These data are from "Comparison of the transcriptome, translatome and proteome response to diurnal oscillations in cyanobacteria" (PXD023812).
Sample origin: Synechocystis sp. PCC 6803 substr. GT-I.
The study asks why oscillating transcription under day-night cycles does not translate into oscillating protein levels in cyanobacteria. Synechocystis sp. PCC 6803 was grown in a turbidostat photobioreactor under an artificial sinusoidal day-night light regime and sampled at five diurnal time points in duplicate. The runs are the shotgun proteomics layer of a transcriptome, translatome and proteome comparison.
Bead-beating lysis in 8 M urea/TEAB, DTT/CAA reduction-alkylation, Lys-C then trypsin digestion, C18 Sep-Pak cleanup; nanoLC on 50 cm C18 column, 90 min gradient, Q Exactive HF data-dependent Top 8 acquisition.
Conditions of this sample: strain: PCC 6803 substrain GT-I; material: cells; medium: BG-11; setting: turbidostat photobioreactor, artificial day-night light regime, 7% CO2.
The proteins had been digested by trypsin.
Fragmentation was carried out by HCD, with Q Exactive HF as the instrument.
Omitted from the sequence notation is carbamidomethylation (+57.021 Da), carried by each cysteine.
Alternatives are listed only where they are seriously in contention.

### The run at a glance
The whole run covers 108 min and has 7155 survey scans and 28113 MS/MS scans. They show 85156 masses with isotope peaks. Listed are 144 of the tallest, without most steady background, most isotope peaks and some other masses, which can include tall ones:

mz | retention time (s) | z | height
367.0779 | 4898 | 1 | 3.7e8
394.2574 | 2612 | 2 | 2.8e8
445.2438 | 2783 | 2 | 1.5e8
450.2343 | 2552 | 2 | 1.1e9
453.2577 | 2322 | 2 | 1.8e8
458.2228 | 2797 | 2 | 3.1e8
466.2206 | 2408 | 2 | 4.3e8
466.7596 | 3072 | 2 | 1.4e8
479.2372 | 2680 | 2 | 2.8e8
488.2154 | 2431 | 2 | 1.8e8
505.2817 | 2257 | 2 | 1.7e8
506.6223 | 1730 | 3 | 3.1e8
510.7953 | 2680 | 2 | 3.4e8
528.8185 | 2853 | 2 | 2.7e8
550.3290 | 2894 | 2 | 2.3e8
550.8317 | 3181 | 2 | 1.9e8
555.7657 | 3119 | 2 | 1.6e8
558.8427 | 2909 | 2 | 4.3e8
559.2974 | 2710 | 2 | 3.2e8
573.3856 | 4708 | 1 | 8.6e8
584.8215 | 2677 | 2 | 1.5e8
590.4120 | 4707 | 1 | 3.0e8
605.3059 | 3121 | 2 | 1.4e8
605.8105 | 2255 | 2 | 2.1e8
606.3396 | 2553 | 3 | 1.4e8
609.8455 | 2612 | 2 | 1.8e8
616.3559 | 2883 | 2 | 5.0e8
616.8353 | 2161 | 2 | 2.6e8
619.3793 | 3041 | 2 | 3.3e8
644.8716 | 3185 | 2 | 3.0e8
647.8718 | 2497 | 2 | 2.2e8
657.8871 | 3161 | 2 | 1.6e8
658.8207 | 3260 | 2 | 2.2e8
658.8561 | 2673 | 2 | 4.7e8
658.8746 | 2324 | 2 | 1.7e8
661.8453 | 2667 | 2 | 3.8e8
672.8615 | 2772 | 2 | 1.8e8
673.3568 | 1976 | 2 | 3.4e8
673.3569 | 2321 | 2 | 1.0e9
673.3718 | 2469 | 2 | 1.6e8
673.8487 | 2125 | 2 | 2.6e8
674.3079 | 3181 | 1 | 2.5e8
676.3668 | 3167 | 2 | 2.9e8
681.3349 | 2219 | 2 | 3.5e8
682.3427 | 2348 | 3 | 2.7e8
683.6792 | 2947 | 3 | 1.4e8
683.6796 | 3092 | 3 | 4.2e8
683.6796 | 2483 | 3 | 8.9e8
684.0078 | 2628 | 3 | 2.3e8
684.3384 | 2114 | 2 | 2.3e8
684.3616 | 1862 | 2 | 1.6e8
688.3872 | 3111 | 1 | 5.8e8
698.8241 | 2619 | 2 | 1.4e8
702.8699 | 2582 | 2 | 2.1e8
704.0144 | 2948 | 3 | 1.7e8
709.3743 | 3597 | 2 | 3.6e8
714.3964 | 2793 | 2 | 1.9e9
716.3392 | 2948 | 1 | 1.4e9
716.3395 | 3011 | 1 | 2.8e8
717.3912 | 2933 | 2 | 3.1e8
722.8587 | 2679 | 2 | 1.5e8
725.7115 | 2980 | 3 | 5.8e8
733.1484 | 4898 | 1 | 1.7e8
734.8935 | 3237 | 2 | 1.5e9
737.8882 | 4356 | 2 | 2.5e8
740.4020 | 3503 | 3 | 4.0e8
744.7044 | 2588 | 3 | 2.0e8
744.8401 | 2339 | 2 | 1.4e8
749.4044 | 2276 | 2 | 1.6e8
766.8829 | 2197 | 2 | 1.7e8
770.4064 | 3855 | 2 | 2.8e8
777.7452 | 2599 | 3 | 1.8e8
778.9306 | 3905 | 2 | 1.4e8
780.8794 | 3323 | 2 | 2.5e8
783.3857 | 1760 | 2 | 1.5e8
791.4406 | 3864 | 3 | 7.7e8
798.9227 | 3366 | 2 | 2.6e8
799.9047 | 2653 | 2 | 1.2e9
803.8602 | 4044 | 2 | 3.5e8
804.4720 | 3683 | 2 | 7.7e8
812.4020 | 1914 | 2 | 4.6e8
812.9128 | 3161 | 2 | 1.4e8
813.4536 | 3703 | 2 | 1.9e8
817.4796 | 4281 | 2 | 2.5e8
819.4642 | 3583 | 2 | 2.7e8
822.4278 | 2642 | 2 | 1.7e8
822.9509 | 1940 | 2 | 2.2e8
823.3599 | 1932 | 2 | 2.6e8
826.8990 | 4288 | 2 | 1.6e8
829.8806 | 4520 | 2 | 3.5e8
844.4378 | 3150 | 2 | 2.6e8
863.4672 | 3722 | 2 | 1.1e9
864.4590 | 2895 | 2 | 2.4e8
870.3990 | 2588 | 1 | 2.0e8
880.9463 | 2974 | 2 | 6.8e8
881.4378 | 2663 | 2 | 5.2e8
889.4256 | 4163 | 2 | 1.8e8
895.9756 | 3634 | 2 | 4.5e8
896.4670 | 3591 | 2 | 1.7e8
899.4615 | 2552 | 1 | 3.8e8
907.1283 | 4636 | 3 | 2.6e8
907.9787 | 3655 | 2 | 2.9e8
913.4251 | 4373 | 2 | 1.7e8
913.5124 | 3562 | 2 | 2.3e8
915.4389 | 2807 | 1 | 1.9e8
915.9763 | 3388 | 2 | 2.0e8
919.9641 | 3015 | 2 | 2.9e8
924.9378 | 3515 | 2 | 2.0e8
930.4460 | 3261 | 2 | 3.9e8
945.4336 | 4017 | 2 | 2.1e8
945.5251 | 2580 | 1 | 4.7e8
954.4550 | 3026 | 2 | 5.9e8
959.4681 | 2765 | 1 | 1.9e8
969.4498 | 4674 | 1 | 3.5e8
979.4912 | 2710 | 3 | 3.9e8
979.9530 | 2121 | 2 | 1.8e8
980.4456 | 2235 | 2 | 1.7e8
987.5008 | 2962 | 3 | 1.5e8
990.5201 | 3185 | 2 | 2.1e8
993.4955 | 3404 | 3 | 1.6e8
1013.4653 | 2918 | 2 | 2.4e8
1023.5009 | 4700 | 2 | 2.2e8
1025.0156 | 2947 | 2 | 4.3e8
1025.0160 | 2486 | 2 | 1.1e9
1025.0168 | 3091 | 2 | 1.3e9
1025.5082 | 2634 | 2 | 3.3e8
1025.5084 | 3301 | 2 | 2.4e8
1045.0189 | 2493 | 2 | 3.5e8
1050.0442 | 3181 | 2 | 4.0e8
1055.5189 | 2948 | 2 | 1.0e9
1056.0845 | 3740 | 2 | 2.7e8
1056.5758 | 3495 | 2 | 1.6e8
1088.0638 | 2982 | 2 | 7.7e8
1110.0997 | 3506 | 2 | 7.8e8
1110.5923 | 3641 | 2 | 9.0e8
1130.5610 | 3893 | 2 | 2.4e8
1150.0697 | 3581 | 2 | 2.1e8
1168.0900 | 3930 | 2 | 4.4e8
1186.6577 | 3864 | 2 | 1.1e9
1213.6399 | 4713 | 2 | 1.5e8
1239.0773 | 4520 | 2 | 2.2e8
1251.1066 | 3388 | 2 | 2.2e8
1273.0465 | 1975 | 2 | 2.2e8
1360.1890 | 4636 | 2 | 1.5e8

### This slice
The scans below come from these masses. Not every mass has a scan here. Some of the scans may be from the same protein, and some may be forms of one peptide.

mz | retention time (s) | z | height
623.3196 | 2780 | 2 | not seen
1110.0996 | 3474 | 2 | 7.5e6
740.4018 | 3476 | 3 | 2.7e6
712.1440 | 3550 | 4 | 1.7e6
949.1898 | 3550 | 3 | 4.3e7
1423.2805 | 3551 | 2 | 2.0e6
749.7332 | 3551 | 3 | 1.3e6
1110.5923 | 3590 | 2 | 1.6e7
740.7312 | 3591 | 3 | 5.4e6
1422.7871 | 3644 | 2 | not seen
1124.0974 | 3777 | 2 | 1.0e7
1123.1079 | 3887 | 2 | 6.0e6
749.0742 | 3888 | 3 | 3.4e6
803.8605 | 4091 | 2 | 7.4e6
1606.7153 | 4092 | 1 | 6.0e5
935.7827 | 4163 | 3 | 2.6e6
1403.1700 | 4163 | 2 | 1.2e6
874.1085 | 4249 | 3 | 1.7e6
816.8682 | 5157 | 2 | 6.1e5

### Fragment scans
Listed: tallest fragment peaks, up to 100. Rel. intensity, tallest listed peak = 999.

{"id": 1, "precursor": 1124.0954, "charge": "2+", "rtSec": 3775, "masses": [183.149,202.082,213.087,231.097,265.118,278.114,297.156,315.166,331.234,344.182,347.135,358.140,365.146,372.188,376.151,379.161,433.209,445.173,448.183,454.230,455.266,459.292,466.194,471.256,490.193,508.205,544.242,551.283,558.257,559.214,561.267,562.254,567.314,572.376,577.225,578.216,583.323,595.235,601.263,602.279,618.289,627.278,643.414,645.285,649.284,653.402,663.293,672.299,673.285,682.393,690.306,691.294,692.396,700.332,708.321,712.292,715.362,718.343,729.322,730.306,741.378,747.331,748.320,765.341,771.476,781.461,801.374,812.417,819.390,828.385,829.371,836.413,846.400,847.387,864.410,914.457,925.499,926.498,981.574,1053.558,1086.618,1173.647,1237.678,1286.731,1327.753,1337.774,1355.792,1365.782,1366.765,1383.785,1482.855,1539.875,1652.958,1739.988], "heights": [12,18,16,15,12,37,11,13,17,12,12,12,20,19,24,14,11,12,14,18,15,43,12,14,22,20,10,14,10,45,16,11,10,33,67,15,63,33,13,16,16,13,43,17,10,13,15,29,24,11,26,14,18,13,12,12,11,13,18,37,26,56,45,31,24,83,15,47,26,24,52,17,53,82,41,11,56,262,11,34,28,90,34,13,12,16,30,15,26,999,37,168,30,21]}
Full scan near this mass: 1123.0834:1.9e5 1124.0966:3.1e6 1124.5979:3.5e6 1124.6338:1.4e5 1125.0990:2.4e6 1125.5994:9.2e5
Candidates:
  ETYNSLGVPISST[+27.9949]VQAIQAIK (weak)
  ETYNSLGVPISS[+27.9949]TVQAIQAIK (very weak)
Positional isomers that this scan does not fully resolve.
Marked peaks for the first candidate: 202.08 internal NS, 213.09 b2-H2O, 231.10 b2, 265.12 internal TY, 278.11 internal YN, 297.16 internal NSL-H2O, 315.17 internal NSL, 331.23 y3, 347.14 internal YNS-H2O, 365.15 internal YNS, 372.19 internal NSLG, 376.15 b3-H2O, 379.16 internal TYN, 459.29 y4, 466.19 internal TYNS, 490.19 b4-H2O, 508.21 b4, 572.38 y5, 577.23 b5-H2O, 595.24 b5, 643.41 y6, 690.31 b6-H2O, 691.29 b6-NH3, 692.40 y13²⁺, 708.32 b6, 747.33 b7-H2O, 748.32 b7-NH3, 765.34 b7, 771.48 y7, 836.41 a8, 846.40 b8-H2O, 847.39 b8-NH3, 864.41 b8, 981.57 y9-H2O, 1086.62 y10, 1173.65 y11, 1286.73 y12, 1365.78 y13-H2O, 1366.77 y13-NH3, 1383.79 y13, 1482.86 y14, 1539.88 y15, 1652.96 y16, 1739.99 y17

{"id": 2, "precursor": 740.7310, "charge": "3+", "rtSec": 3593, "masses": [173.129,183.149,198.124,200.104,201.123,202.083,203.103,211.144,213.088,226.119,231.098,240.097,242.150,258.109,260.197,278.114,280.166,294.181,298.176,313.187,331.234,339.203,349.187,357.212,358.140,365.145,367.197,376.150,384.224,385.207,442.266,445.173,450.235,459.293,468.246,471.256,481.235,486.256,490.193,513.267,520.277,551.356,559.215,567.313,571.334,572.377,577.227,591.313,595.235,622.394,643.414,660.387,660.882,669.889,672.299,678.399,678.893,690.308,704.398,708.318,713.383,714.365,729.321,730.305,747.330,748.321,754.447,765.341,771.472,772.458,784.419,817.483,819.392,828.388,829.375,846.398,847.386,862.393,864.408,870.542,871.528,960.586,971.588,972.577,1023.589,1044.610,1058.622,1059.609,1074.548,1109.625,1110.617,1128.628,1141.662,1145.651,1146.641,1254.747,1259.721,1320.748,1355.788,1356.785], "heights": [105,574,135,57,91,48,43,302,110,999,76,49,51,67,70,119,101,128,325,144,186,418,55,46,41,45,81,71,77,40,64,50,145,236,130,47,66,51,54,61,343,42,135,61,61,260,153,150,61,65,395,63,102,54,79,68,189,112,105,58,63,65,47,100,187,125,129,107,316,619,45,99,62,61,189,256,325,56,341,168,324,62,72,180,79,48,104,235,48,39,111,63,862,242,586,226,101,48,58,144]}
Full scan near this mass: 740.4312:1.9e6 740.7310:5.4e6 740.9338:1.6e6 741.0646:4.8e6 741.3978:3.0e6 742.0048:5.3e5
Candidates:
  ETYNSLGVPISSTVQ[+0.9840]AIQAIK (strong)
Marked peaks: 203.10 a2, 213.09 b2-H2O, 231.10 b2, 260.20 y2, 280.17 internal PIS-H2O, 298.18 internal PIS, 313.19 internal AIQ, 331.23 y3, 357.21 internal SLGV, 365.15 internal YNS, 376.15 b3-H2O, 384.22 internal AIQA, 385.21 internal PISS, 442.27 y4-NH3, 459.29 y4, 486.26 internal PISST, 490.19 b4-H2O, 572.38 y5, 577.23 b5-H2O, 595.24 b5, 643.41 y6, 669.89 y13-H2O²⁺, 678.89 y13²⁺, 690.31 b6-H2O, 708.32 b6, 747.33 b7-H2O, 748.32 b7-NH3, 765.34 b7, 772.46 y7, 846.40 b8-H2O, 847.39 b8-NH3, 864.41 b8, 871.53 y8, 972.58 y9, 1059.61 y10, 1074.55 b10, 1128.63 y11-H2O, 1146.64 y11, 1259.72 y12, 1356.79 y13

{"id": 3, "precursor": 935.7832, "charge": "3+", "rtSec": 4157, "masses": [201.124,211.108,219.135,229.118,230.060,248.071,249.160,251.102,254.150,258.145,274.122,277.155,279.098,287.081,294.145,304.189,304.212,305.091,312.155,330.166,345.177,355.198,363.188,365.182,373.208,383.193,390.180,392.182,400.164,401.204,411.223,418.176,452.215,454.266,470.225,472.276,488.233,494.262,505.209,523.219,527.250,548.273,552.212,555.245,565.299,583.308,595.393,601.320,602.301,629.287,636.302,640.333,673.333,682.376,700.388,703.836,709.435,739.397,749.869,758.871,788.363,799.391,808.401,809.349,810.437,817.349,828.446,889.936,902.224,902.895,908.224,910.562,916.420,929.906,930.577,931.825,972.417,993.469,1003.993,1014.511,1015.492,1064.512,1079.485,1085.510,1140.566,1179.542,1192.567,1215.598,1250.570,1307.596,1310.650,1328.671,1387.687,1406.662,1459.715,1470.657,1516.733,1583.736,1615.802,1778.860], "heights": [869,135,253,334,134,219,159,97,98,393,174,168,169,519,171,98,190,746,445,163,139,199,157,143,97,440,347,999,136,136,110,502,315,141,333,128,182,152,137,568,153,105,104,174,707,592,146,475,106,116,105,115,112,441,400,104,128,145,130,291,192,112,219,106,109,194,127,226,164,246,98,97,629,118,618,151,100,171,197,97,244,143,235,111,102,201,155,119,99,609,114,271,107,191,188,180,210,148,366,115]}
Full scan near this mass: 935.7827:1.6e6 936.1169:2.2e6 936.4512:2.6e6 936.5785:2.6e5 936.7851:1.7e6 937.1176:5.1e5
Candidates:
  EVTASLVGADAGKEMGVYLDYICSGLS (very strong)
Marked peaks: 201.12 a2, 211.11 b2-H2O, 219.14 y2, 229.12 b2, 230.06 internal CS-H2O, 248.07 internal CS, 249.16 internal YL-CO, 251.10 internal DY-CO, 258.15 y3-H2O, 274.12 internal IC, 277.16 internal YL, 279.10 internal DY, 287.08 internal CSG-H2O, 305.09 internal CSG, 312.16 b3-H2O, 330.17 b3, 345.18 y4-H2O, 363.19 y4, 373.21 a4, 383.19 b4-H2O, 392.18 internal YLD, 401.20 b4, 418.18 internal ICSG, 470.23 b5-H2O, 488.23 b5, 505.21 y5-H2O, 523.22 y5, 552.21 internal DYIC, 555.25 internal YLDY, 583.31 b6-H2O, 601.32 b6, 636.30 y6, 682.38 b7-H2O, 700.39 b7, 739.40 b8-H2O, 749.87 b16-H2O²⁺, 758.87 b16²⁺, 799.39 b17-H2O²⁺, 808.40 b17²⁺, 810.44 b9-H2O, 828.45 b9, 889.94 b18²⁺, 1003.99 b20²⁺, 1014.51 b11, 1310.65 b14-H2O, 1328.67 b14, 1459.72 b15, 1516.73 b16, 1615.80 b17, 1778.86 b18

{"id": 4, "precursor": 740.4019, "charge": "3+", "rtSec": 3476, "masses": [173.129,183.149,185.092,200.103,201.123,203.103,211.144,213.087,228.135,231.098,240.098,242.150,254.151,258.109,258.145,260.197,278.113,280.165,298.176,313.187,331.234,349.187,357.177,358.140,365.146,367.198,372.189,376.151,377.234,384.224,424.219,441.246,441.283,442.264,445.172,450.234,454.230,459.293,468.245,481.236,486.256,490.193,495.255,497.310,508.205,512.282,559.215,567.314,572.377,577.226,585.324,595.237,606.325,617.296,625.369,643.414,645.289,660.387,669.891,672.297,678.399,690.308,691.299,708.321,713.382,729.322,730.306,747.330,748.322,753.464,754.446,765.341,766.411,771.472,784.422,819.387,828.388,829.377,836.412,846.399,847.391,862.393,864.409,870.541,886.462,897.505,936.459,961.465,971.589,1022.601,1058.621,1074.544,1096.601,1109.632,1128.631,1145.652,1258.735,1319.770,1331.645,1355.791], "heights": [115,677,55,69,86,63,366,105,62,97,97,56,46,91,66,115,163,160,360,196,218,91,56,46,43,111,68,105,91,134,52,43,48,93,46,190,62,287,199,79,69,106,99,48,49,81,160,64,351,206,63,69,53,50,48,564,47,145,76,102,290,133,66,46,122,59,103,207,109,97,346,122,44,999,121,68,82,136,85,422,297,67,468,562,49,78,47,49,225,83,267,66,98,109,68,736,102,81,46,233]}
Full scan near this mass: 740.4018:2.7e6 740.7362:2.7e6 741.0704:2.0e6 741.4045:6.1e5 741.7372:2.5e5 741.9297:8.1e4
Compared with scan 2, the neutral mass is about 0.99 Da lighter. Recurring here: scan 2's b7, b8, b10, y2, y3, y4, y5 and y6. Shifted by that mass: scan 2's y7 to 771.47, y8 to 870.54, y9 to 971.59, y10 to 1058.62, y11 to 1145.65.
Candidates:
  ETYNSLGVPISSTVQAIQAIK (very strong)
Marked peaks: 173.13 internal SL-CO, 183.15 internal PI-CO, 200.10 internal QA, 201.12 internal SL, 203.10 a2, 211.14 internal PI, 213.09 b2-H2O, 228.14 internal VQ, 231.10 b2, 242.15 internal IQ, 254.15 internal GVP, 258.15 internal SLG, 260.20 y2, 278.11 internal YN, 280.17 internal PIS-H2O, 298.18 internal PIS, 313.19 internal QAI, 331.23 y3, 365.15 internal YNS, 372.19 internal NSLG, 376.15 b3-H2O, 384.22 internal AIQA, 441.25 internal QAIQ, 441.28 y4-H2O, 442.26 y4-NH3, 459.29 y4, 486.26 internal PISST, 490.19 b4-H2O, 508.21 b4, 572.38 y5, 577.23 b5-H2O, 585.32 internal PISSTV, 595.24 b5, 643.41 y6, 669.89 y13-NH3²⁺, 678.40 y13²⁺, 690.31 b6-H2O, 691.30 b6-NH3, 708.32 b6, 747.33 b7-H2O, 748.32 b7-NH3, 754.45 y7-NH3, 765.34 b7, 771.47 y7, 836.41 a8, 846.40 b8-H2O, 847.39 b8-NH3, 864.41 b8, 870.54 y8, 961.47 b9, 971.59 y9, 1058.62 y10, 1074.54 b10, 1128.63 y11-NH3, 1145.65 y11, 1258.74 y12, 1331.65 b13-H2O, 1355.79 y13

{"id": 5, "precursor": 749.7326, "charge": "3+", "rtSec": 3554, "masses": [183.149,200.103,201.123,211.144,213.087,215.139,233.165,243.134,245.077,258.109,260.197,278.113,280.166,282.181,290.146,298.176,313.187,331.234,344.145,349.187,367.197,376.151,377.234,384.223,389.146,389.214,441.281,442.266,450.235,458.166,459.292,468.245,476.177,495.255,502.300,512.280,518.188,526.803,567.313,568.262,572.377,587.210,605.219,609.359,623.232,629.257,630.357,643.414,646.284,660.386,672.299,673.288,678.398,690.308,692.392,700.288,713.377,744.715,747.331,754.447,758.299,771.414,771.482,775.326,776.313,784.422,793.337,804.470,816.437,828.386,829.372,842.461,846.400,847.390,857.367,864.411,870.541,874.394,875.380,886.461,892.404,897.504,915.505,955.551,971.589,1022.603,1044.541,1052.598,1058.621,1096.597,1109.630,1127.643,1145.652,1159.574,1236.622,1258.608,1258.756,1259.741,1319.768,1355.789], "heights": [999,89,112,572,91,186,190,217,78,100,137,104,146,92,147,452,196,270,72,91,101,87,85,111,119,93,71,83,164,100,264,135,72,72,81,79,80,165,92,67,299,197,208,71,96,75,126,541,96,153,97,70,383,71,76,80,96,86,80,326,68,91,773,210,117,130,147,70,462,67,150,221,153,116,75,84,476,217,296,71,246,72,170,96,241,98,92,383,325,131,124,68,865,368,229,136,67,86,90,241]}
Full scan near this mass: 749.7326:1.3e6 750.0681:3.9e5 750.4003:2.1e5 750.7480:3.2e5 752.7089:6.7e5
Relative to scan 4, the neutral mass is about 27.99 Da heavier. The peaks in common include scan 4's y5, y6, y8, y9, y10, y11, y13 and y13²⁺. Moved by the same mass: scan 4's b5 to 623.23, b7 to 793.34, b8 to 892.40.
Candidates:
  ETYNS[+27.9949]LGVPISSTVQAIQAIK (moderate)
Marked peaks: 183.15 internal PI-CO, 200.10 internal QA, 201.12 internal IS, 211.14 internal PI, 213.09 b2-H2O, 260.20 y2, 278.11 internal YN, 280.17 internal PIS-H2O, 298.18 internal PIS, 313.19 internal QAI, 331.23 y3, 376.15 b3-H2O, 384.22 internal AIQA, 441.28 y4-H2O, 442.27 y4-NH3, 459.29 y4, 572.38 y5, 605.22 b5-H2O, 623.23 b5, 643.41 y6, 678.40 y13²⁺, 754.45 y7-NH3, 775.33 b7-H2O, 776.31 b7-NH3, 793.34 b7, 804.47 y16-NH3²⁺, 864.41 a8, 870.54 y8, 874.39 b8-H2O, 875.38 b8-NH3, 892.40 b8, 971.59 y9, 1058.62 y10, 1127.64 y11-H2O, 1145.65 y11, 1355.79 y13

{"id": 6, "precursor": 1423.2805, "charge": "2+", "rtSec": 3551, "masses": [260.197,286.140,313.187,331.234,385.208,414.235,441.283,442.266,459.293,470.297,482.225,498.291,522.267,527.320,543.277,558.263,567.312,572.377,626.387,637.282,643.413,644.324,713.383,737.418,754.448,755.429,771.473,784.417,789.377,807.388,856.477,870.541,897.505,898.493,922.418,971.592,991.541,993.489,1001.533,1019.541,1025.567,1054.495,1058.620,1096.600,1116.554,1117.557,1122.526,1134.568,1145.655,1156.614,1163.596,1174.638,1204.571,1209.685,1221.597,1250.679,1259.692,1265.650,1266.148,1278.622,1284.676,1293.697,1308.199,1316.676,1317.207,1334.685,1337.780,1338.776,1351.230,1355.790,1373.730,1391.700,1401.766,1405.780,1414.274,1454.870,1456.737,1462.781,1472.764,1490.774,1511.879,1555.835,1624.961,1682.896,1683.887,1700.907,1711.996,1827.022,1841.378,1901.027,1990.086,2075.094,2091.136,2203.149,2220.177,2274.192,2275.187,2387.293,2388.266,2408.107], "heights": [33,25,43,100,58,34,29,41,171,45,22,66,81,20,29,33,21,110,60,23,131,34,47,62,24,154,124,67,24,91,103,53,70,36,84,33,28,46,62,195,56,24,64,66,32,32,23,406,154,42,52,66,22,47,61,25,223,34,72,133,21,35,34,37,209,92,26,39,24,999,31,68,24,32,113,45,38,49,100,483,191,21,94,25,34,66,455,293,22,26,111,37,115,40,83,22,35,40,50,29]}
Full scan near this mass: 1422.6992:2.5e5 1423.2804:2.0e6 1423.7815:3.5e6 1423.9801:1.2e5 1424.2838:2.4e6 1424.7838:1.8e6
Relative to scan 2, the neutral mass is about 625.38 Da heavier. Shared peaks include that scan's y2, y3, y4, y5 and y6. Moved by the same mass: that scan's b2 to 856.48 (b8 here).
Candidates:
  VLN[+0.9840]GLKETYN[+0.9840]SLGVPISSTVQAIQAIK (very strong)
Marked peaks: 260.20 y2, 286.14 internal LN[+0.9840]G, 313.19 internal QAI, 331.23 y3, 385.21 b4, 414.24 internal N[+0.9840]GLK, 441.28 y4-H2O, 442.27 y4-NH3, 459.29 y4, 470.30 a5, 498.29 b5, 572.38 y5, 626.39 b6, 643.41 y6, 737.42 b7-H2O, 754.45 y7-NH3, 755.43 b7, 771.47 y7, 856.48 b8, 870.54 y8, 971.59 y9, 991.54 a9, 1001.53 b9-H2O, 1019.54 b9, 1058.62 y10, 1116.55 b10-H2O, 1117.56 b10-H2O isotope, 1134.57 b10, 1145.66 y11, 1174.64 y22²⁺, 1204.57 b11-NH3, 1221.60 b11, 1250.68 y24-H2O²⁺, 1259.69 y24²⁺, 1284.68 b25-H2O²⁺, 1293.70 b25²⁺, 1308.20 y25-H2O²⁺, 1316.68 b12-H2O, 1317.21 y25²⁺, 1334.69 b12, 1337.78 y13-H2O, 1338.78 y13-H2O isotope, 1355.79 y13, 1391.70 b13, 1414.27 p-H2O²⁺, 1454.87 y14, 1462.78 a14, 1472.76 b14-H2O, 1490.77 b14, 1511.88 y15, 1624.96 y16, 1682.90 b16-H2O, 1683.89 b16-NH3, 1700.91 b16, 1712.00 y17, 1827.02 y18, 1990.09 y19, 2075.09 b20, 2091.14 y20, 2203.15 b21, 2220.18 y21, 2274.19 b22, 2275.19 b22 isotope

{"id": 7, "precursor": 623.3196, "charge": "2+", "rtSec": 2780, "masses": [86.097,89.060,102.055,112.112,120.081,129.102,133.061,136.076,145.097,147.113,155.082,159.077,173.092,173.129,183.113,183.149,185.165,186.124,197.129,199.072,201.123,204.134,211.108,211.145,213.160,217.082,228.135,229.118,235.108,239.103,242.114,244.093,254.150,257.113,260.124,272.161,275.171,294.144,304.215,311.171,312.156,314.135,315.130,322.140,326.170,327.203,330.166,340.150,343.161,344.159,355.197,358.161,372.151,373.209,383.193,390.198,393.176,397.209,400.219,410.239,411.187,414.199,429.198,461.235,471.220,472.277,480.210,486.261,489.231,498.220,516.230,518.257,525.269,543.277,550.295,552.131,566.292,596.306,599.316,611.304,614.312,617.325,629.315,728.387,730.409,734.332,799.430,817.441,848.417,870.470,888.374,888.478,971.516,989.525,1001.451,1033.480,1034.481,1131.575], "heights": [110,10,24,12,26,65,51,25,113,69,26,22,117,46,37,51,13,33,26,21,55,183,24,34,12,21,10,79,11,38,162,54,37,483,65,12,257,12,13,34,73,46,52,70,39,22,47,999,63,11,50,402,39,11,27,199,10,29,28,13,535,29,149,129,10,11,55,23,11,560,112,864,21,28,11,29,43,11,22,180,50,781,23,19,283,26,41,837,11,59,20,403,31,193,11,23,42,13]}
Candidates:
  [+27.9949]-EVTASLVGADAGK (strong)
Marked peaks: 86.10 immonium L/I, 102.06 immonium E, 129.10 y1-H2O, 145.10 internal TA-CO, 147.11 y1, 155.08 internal TA-H2O, 159.08 internal AS, 173.09 internal TA, 173.13 internal VT-CO, 183.11 internal VT-H2O, 185.17 internal LV-CO, 186.12 y2-H2O, 201.12 internal VT, 204.13 y2, 213.16 internal LV, 228.14 internal VGA, 229.12 a2, 239.10 b2-H2O, 242.11 internal TAS-H2O, 244.09 internal GAD, 254.15 internal VTA-H2O, 257.11 b2, 260.12 internal TAS, 272.16 internal VTA, 275.17 y3, 315.13 internal GADA, 330.17 a3, 340.15 b3-H2O, 343.16 internal VGAD, 358.16 b3, 373.21 internal TASL, 390.20 y4, 400.22 y9-H2O²⁺, 411.19 b4-H2O, 429.20 b4, 461.24 y5, 486.26 y11-H2O²⁺, 498.22 b5-H2O, 516.23 b5, 518.26 y6, 599.32 y7-H2O, 611.30 b6-H2O, 614.31 p-H2O²⁺, 617.33 y7, 629.32 b6, 728.39 b7, 730.41 y8, 799.43 y9-H2O, 817.44 y9, 870.47 y10-H2O, 888.48 y10, 971.52 y11-H2O, 989.53 y11

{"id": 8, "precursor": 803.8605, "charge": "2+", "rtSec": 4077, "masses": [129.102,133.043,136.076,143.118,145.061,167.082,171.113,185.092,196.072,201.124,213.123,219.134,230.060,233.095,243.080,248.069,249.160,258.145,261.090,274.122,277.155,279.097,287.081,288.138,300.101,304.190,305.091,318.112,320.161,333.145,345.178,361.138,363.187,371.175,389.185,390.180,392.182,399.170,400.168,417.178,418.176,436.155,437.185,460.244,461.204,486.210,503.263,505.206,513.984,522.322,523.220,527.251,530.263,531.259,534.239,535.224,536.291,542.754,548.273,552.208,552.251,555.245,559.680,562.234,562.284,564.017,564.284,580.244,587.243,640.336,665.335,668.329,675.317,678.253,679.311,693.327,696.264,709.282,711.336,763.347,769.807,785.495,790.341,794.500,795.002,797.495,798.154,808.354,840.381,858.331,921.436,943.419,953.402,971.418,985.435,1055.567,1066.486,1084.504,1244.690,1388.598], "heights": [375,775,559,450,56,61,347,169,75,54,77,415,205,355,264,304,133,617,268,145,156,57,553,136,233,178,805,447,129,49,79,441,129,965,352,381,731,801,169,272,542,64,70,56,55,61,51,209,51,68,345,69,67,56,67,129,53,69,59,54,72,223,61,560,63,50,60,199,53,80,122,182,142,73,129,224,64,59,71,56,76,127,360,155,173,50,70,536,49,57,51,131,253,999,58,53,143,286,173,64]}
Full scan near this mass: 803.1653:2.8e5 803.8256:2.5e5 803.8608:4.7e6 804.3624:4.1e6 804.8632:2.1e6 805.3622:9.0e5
Relative to scan 3, this peptide measures about 1198.62 Da lighter. Recurring here: that scan's y2, y4 and y5. Moved by the same mass: scan 3's b15 to 261.09 (b2 here), b16 to 318.11 (b3 here), b17 to 417.18 (b4 here), b18 to 580.24 (b5 here).
Candidates:
  EMGVYLDYICSGLS (very strong)
Marked peaks: 133.04 immonium C(cam), 136.08 immonium Y, 143.12 internal GL-CO, 145.06 internal SG, 171.11 internal GL, 201.12 y2-H2O, 219.13 y2, 230.06 internal CS-H2O, 233.10 a2, 243.08 b2-H2O, 248.07 internal CS, 249.16 internal YL-CO, 258.15 y3-H2O, 261.09 b2, 274.12 internal IC, 277.16 internal YL, 279.10 internal DY, 287.08 internal CSG-H2O, 288.14 internal MGV, 300.10 b3-H2O, 305.09 internal CSG, 318.11 b3, 320.16 internal GVY, 345.18 y4-H2O, 363.19 y4, 389.19 a4, 392.18 internal YLD, 399.17 b4-H2O, 417.18 b4, 418.18 internal ICSG, 437.19 internal YIC, 505.21 y5-H2O, 523.22 y5, 552.21 internal DYIC, 552.25 a5, 555.25 internal YLDY, 562.23 b5-H2O, 580.24 b5, 665.34 a6, 675.32 b6-H2O, 693.33 b6, 790.34 b7-H2O, 808.35 b7, 943.42 a8, 953.40 b8-H2O, 971.42 b8, 1066.49 b9-H2O, 1084.50 b9, 1388.60 b12

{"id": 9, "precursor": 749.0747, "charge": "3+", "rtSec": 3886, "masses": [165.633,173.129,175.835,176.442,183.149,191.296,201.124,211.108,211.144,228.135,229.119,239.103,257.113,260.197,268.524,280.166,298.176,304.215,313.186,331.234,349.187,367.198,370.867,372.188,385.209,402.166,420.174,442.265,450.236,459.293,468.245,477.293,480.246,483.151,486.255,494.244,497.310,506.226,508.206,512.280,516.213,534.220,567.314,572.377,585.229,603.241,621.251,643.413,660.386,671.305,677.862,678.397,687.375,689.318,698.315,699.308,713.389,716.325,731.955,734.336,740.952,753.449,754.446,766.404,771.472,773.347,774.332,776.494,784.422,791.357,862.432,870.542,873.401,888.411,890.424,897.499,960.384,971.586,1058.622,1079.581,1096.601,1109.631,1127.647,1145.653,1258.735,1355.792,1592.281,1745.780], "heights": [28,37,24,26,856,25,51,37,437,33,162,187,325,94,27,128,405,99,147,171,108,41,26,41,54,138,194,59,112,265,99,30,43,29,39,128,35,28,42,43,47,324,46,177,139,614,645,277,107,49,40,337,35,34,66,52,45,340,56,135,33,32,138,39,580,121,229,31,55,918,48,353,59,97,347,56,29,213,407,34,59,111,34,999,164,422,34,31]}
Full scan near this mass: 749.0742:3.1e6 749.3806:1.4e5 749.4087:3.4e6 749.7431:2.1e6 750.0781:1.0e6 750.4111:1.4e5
Against scan 4, this peptide measures about 26.02 Da heavier. Recurring here: scan 4's y7, y8, y9, y10, y11, y12, y13 and y13²⁺. Shifted by that mass: scan 4's b2 to 257.11, b4 to 534.22, b5 to 621.25, b6 to 734.34, b7 to 791.36.
Candidates:
  [+26.0157]-ETYNSLGVPISSTVQAIQAIK (strong)
Marked peaks: 173.13 internal SL-CO, 183.15 internal PI-CO, 201.12 internal SL, 211.14 internal PI, 228.14 internal VQ, 229.12 a2, 239.10 b2-H2O, 257.11 b2, 260.20 y2, 280.17 internal PIS-H2O, 298.18 internal PIS, 313.19 internal QAI, 331.23 y3, 372.19 internal NSLG, 385.21 internal PISS, 402.17 b3-H2O, 420.17 b3, 442.27 y4-NH3, 459.29 y4, 477.29 y9-H2O²⁺, 486.26 internal PISST, 506.23 a4, 516.21 b4-H2O, 534.22 b4, 572.38 y5, 603.24 b5-H2O, 621.25 b5, 643.41 y6, 678.40 y13²⁺, 716.33 b6-H2O, 734.34 b6, 754.45 y7-NH3, 771.47 y7, 773.35 b7-H2O, 774.33 b7-NH3, 791.36 b7, 862.43 a8, 870.54 y8, 873.40 b8-NH3, 890.42 b8, 971.59 y9, 1058.62 y10, 1127.65 y11-H2O, 1145.65 y11, 1258.74 y12, 1355.79 y13

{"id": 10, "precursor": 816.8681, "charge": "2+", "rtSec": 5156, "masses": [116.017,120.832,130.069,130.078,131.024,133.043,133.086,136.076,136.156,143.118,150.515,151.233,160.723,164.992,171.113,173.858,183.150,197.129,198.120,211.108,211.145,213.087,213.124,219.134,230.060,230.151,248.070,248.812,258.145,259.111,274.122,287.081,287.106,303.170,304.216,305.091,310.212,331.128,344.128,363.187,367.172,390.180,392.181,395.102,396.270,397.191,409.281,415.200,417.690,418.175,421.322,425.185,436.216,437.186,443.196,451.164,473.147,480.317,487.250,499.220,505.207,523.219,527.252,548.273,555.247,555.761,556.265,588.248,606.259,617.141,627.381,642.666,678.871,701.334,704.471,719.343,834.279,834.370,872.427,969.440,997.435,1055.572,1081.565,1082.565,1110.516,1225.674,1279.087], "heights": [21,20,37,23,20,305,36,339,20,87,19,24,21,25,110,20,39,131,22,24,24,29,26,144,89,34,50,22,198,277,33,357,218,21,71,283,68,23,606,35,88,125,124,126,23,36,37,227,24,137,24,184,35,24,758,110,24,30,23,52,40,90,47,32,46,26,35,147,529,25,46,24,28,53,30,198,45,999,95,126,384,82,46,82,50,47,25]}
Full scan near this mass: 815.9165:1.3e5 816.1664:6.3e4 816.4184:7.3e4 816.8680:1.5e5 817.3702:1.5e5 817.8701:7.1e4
Against scan 8, this peptide measures about 26.02 Da heavier. Shared peaks include scan 8's y2, y4 and y5. Shifted by that mass: that scan's b2 to 287.11, b3 to 344.13, b4 to 443.20, b5 to 606.26, b6 to 719.34.
Candidates:
  [+26.0157]-EMGVYLDYICSGLS (strong)
Marked peaks: 133.04 immonium C(cam), 136.08 immonium Y, 143.12 internal GL-CO, 171.11 internal GL, 219.13 y2, 230.06 internal CS-H2O, 248.07 internal CS, 258.15 y3-H2O, 259.11 a2, 274.12 internal IC, 287.08 internal CSG-H2O, 287.11 b2, 305.09 internal CSG, 344.13 b3, 363.19 y4, 392.18 internal YLD, 415.20 a4, 418.18 internal ICSG, 425.19 b4-H2O, 437.19 internal YIC, 443.20 b4, 505.21 y5-H2O, 523.22 y5, 555.25 internal YLDY, 588.25 b5-H2O, 606.26 b5, 701.33 b6-H2O, 719.34 b6, 834.37 b7, 969.44 a8, 997.44 b8, 1110.52 b9

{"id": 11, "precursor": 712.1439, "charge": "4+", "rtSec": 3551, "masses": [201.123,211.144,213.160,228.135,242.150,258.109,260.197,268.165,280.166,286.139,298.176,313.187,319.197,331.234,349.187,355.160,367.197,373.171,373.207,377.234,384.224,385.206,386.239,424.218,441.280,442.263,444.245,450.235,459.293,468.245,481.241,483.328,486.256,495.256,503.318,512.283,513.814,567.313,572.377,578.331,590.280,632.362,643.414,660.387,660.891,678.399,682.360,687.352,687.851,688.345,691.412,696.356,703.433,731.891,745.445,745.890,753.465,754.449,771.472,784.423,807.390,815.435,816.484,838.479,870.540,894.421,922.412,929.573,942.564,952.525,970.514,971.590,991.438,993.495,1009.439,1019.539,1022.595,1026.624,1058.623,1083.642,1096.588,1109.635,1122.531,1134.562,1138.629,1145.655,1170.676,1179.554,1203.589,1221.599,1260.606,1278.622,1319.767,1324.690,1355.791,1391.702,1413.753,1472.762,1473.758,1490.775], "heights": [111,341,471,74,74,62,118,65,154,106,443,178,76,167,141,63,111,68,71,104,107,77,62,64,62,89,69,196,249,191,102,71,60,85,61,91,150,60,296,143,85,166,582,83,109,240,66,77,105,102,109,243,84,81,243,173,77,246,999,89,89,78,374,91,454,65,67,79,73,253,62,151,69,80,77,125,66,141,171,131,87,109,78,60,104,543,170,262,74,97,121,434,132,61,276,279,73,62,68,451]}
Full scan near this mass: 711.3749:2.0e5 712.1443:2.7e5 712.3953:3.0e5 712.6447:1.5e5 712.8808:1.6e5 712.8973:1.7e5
The same neutral mass as scan 6, in a different charge state and at about the same time. The peaks in common include scan 6's y5, y6, y7, y8, y9, y10, y11 and y13.
Candidates:
  VLN[+0.9840]GLKETYN[+0.9840]SLGVPISSTVQAIQAIK (strong)
Marked peaks: 201.12 internal SL, 211.14 internal PI, 213.16 b2, 228.14 internal VQ, 242.15 internal IQ, 260.20 y2, 280.17 internal PIS-H2O, 286.14 internal LN[+0.9840]G, 298.18 internal PIS, 313.19 internal QAI, 331.23 y3, 367.20 b4-H2O, 373.17 internal N[+0.9840]SLG, 384.22 internal AIQA, 385.21 b4, 386.24 y7²⁺, 441.28 y4-H2O, 442.26 y4-NH3, 459.29 y4, 486.26 internal PISST, 572.38 y5, 643.41 y6, 678.40 y13²⁺, 687.35 b13-H2O²⁺, 687.85 b13-H2O²⁺ isotope, 696.36 b13²⁺, 745.89 b14²⁺, 754.45 y7-NH3, 771.47 y7, 870.54 y8, 971.59 y9, 1019.54 b9, 1058.62 y10, 1134.56 b10, 1145.66 y11, 1203.59 b11-H2O, 1221.60 b11, 1355.79 y13, 1391.70 b13, 1472.76 b14-H2O, 1473.76 b14-NH3, 1490.78 b14

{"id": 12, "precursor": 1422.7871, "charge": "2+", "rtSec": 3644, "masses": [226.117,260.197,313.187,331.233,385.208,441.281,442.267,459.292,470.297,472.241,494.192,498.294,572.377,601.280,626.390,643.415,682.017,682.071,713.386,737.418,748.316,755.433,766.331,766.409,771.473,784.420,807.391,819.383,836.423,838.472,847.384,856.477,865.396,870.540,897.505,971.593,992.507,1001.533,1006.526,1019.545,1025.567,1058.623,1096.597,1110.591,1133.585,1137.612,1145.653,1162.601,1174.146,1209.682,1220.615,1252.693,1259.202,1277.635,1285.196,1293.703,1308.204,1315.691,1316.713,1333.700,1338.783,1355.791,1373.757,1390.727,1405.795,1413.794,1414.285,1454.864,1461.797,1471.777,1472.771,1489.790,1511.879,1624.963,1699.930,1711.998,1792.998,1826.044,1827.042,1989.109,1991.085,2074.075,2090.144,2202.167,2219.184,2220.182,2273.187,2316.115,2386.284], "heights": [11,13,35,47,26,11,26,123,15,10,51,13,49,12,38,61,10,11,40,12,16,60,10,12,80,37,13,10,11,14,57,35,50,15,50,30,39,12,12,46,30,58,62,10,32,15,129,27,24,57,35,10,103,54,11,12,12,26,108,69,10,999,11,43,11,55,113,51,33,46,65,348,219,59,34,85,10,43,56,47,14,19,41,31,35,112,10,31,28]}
Relative to scan 6, this peptide measures about 0.99 Da lighter. Shared peaks include scan 6's y9, y10, y11, y13, y14, y15, y16 and y17. Moved by the same mass: that scan's b10 to 1133.59, b11 to 1220.62, b12 to 1333.70, b13 to 1390.73, b14 to 1489.79.
Candidates:
  VLN[+0.9840]GLKETYNSLGVPISSTVQAIQAIK (very strong)
Marked peaks: 260.20 y2, 313.19 internal QAI, 331.23 y3, 385.21 b4, 441.28 y4-H2O, 442.27 y4-NH3, 459.29 y4, 470.30 a5, 498.29 b5, 572.38 y5, 626.39 b6, 643.42 y6, 737.42 b7-H2O, 755.43 b7, 771.47 y7, 838.47 b8-H2O, 856.48 b8, 870.54 y8, 971.59 y9, 1001.53 b9-H2O, 1019.55 b9, 1058.62 y10, 1133.59 b10, 1145.65 y11, 1174.15 y22²⁺, 1220.62 b11, 1259.20 y24²⁺, 1308.20 y25-NH3²⁺, 1315.69 b12-H2O, 1316.71 y25²⁺, 1333.70 b12, 1355.79 y13, 1390.73 b13, 1413.79 p-H2O²⁺, 1414.29 p-NH3²⁺, 1454.86 y14, 1461.80 a14, 1471.78 b14-H2O, 1472.77 b14-NH3, 1489.79 b14, 1511.88 y15, 1624.96 y16, 1699.93 b16, 1712.00 y17, 1826.04 y18, 1827.04 y18 isotope, 1989.11 y19, 2090.14 y20, 2202.17 b21, 2219.18 y21, 2273.19 b22, 2386.28 b23

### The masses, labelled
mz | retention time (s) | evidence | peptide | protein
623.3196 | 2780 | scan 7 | [+27.9949]-EVTASLVGADAGK | apcB
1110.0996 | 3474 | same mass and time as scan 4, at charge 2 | ETYNSLGVPISSTVQAIQAIK | apcB
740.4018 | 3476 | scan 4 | ETYNSLGVPISSTVQAIQAIK | apcB
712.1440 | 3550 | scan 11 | VLN[+0.9840]GLKETYN[+0.9840]SLGVPISSTVQAIQAIK | apcB
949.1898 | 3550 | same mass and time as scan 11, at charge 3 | VLN[+0.9840]GLKETYN[+0.9840]SLGVPISSTVQAIQAIK | apcB
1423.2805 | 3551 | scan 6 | VLN[+0.9840]GLKETYN[+0.9840]SLGVPISSTVQAIQAIK | apcB
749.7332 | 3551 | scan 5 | ETYNS[+27.9949]LGVPISSTVQAIQAIK (uncertain) | apcB, if the peptide is right
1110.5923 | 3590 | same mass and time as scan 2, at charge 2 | ETYNSLGVPISSTVQ[+0.9840]AIQAIK | apcB
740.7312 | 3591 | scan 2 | ETYNSLGVPISSTVQ[+0.9840]AIQAIK | apcB
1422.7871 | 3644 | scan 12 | VLN[+0.9840]GLKETYNSLGVPISSTVQAIQAIK | apcB
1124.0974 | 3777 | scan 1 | ETYNSLGVPISST[+27.9949]VQAIQAIK (site uncertain) | apcB
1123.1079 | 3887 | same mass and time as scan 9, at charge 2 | [+26.0157]-ETYNSLGVPISSTVQAIQAIK | apcB
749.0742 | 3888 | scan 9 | [+26.0157]-ETYNSLGVPISSTVQAIQAIK | apcB
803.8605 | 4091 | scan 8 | EMGVYLDYICSGLS | apcB
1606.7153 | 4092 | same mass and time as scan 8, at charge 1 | EMGVYLDYICSGLS | apcB
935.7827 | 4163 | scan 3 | EVTASLVGADAGKEMGVYLDYICSGLS | apcB
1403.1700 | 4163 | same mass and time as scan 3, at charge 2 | EVTASLVGADAGKEMGVYLDYICSGLS | apcB
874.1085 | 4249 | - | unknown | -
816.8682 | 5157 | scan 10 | [+26.0157]-EMGVYLDYICSGLS | apcB

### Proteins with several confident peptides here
- Scans 1, 2, 3, 4, 6, 7, 8, 9, 10, 11 and 12: 5 peptides of Allophycocyanin beta chain (apcB, Q01952). These scans cover residues 108-161 of its 161 residues. Scan 5 may belong here too.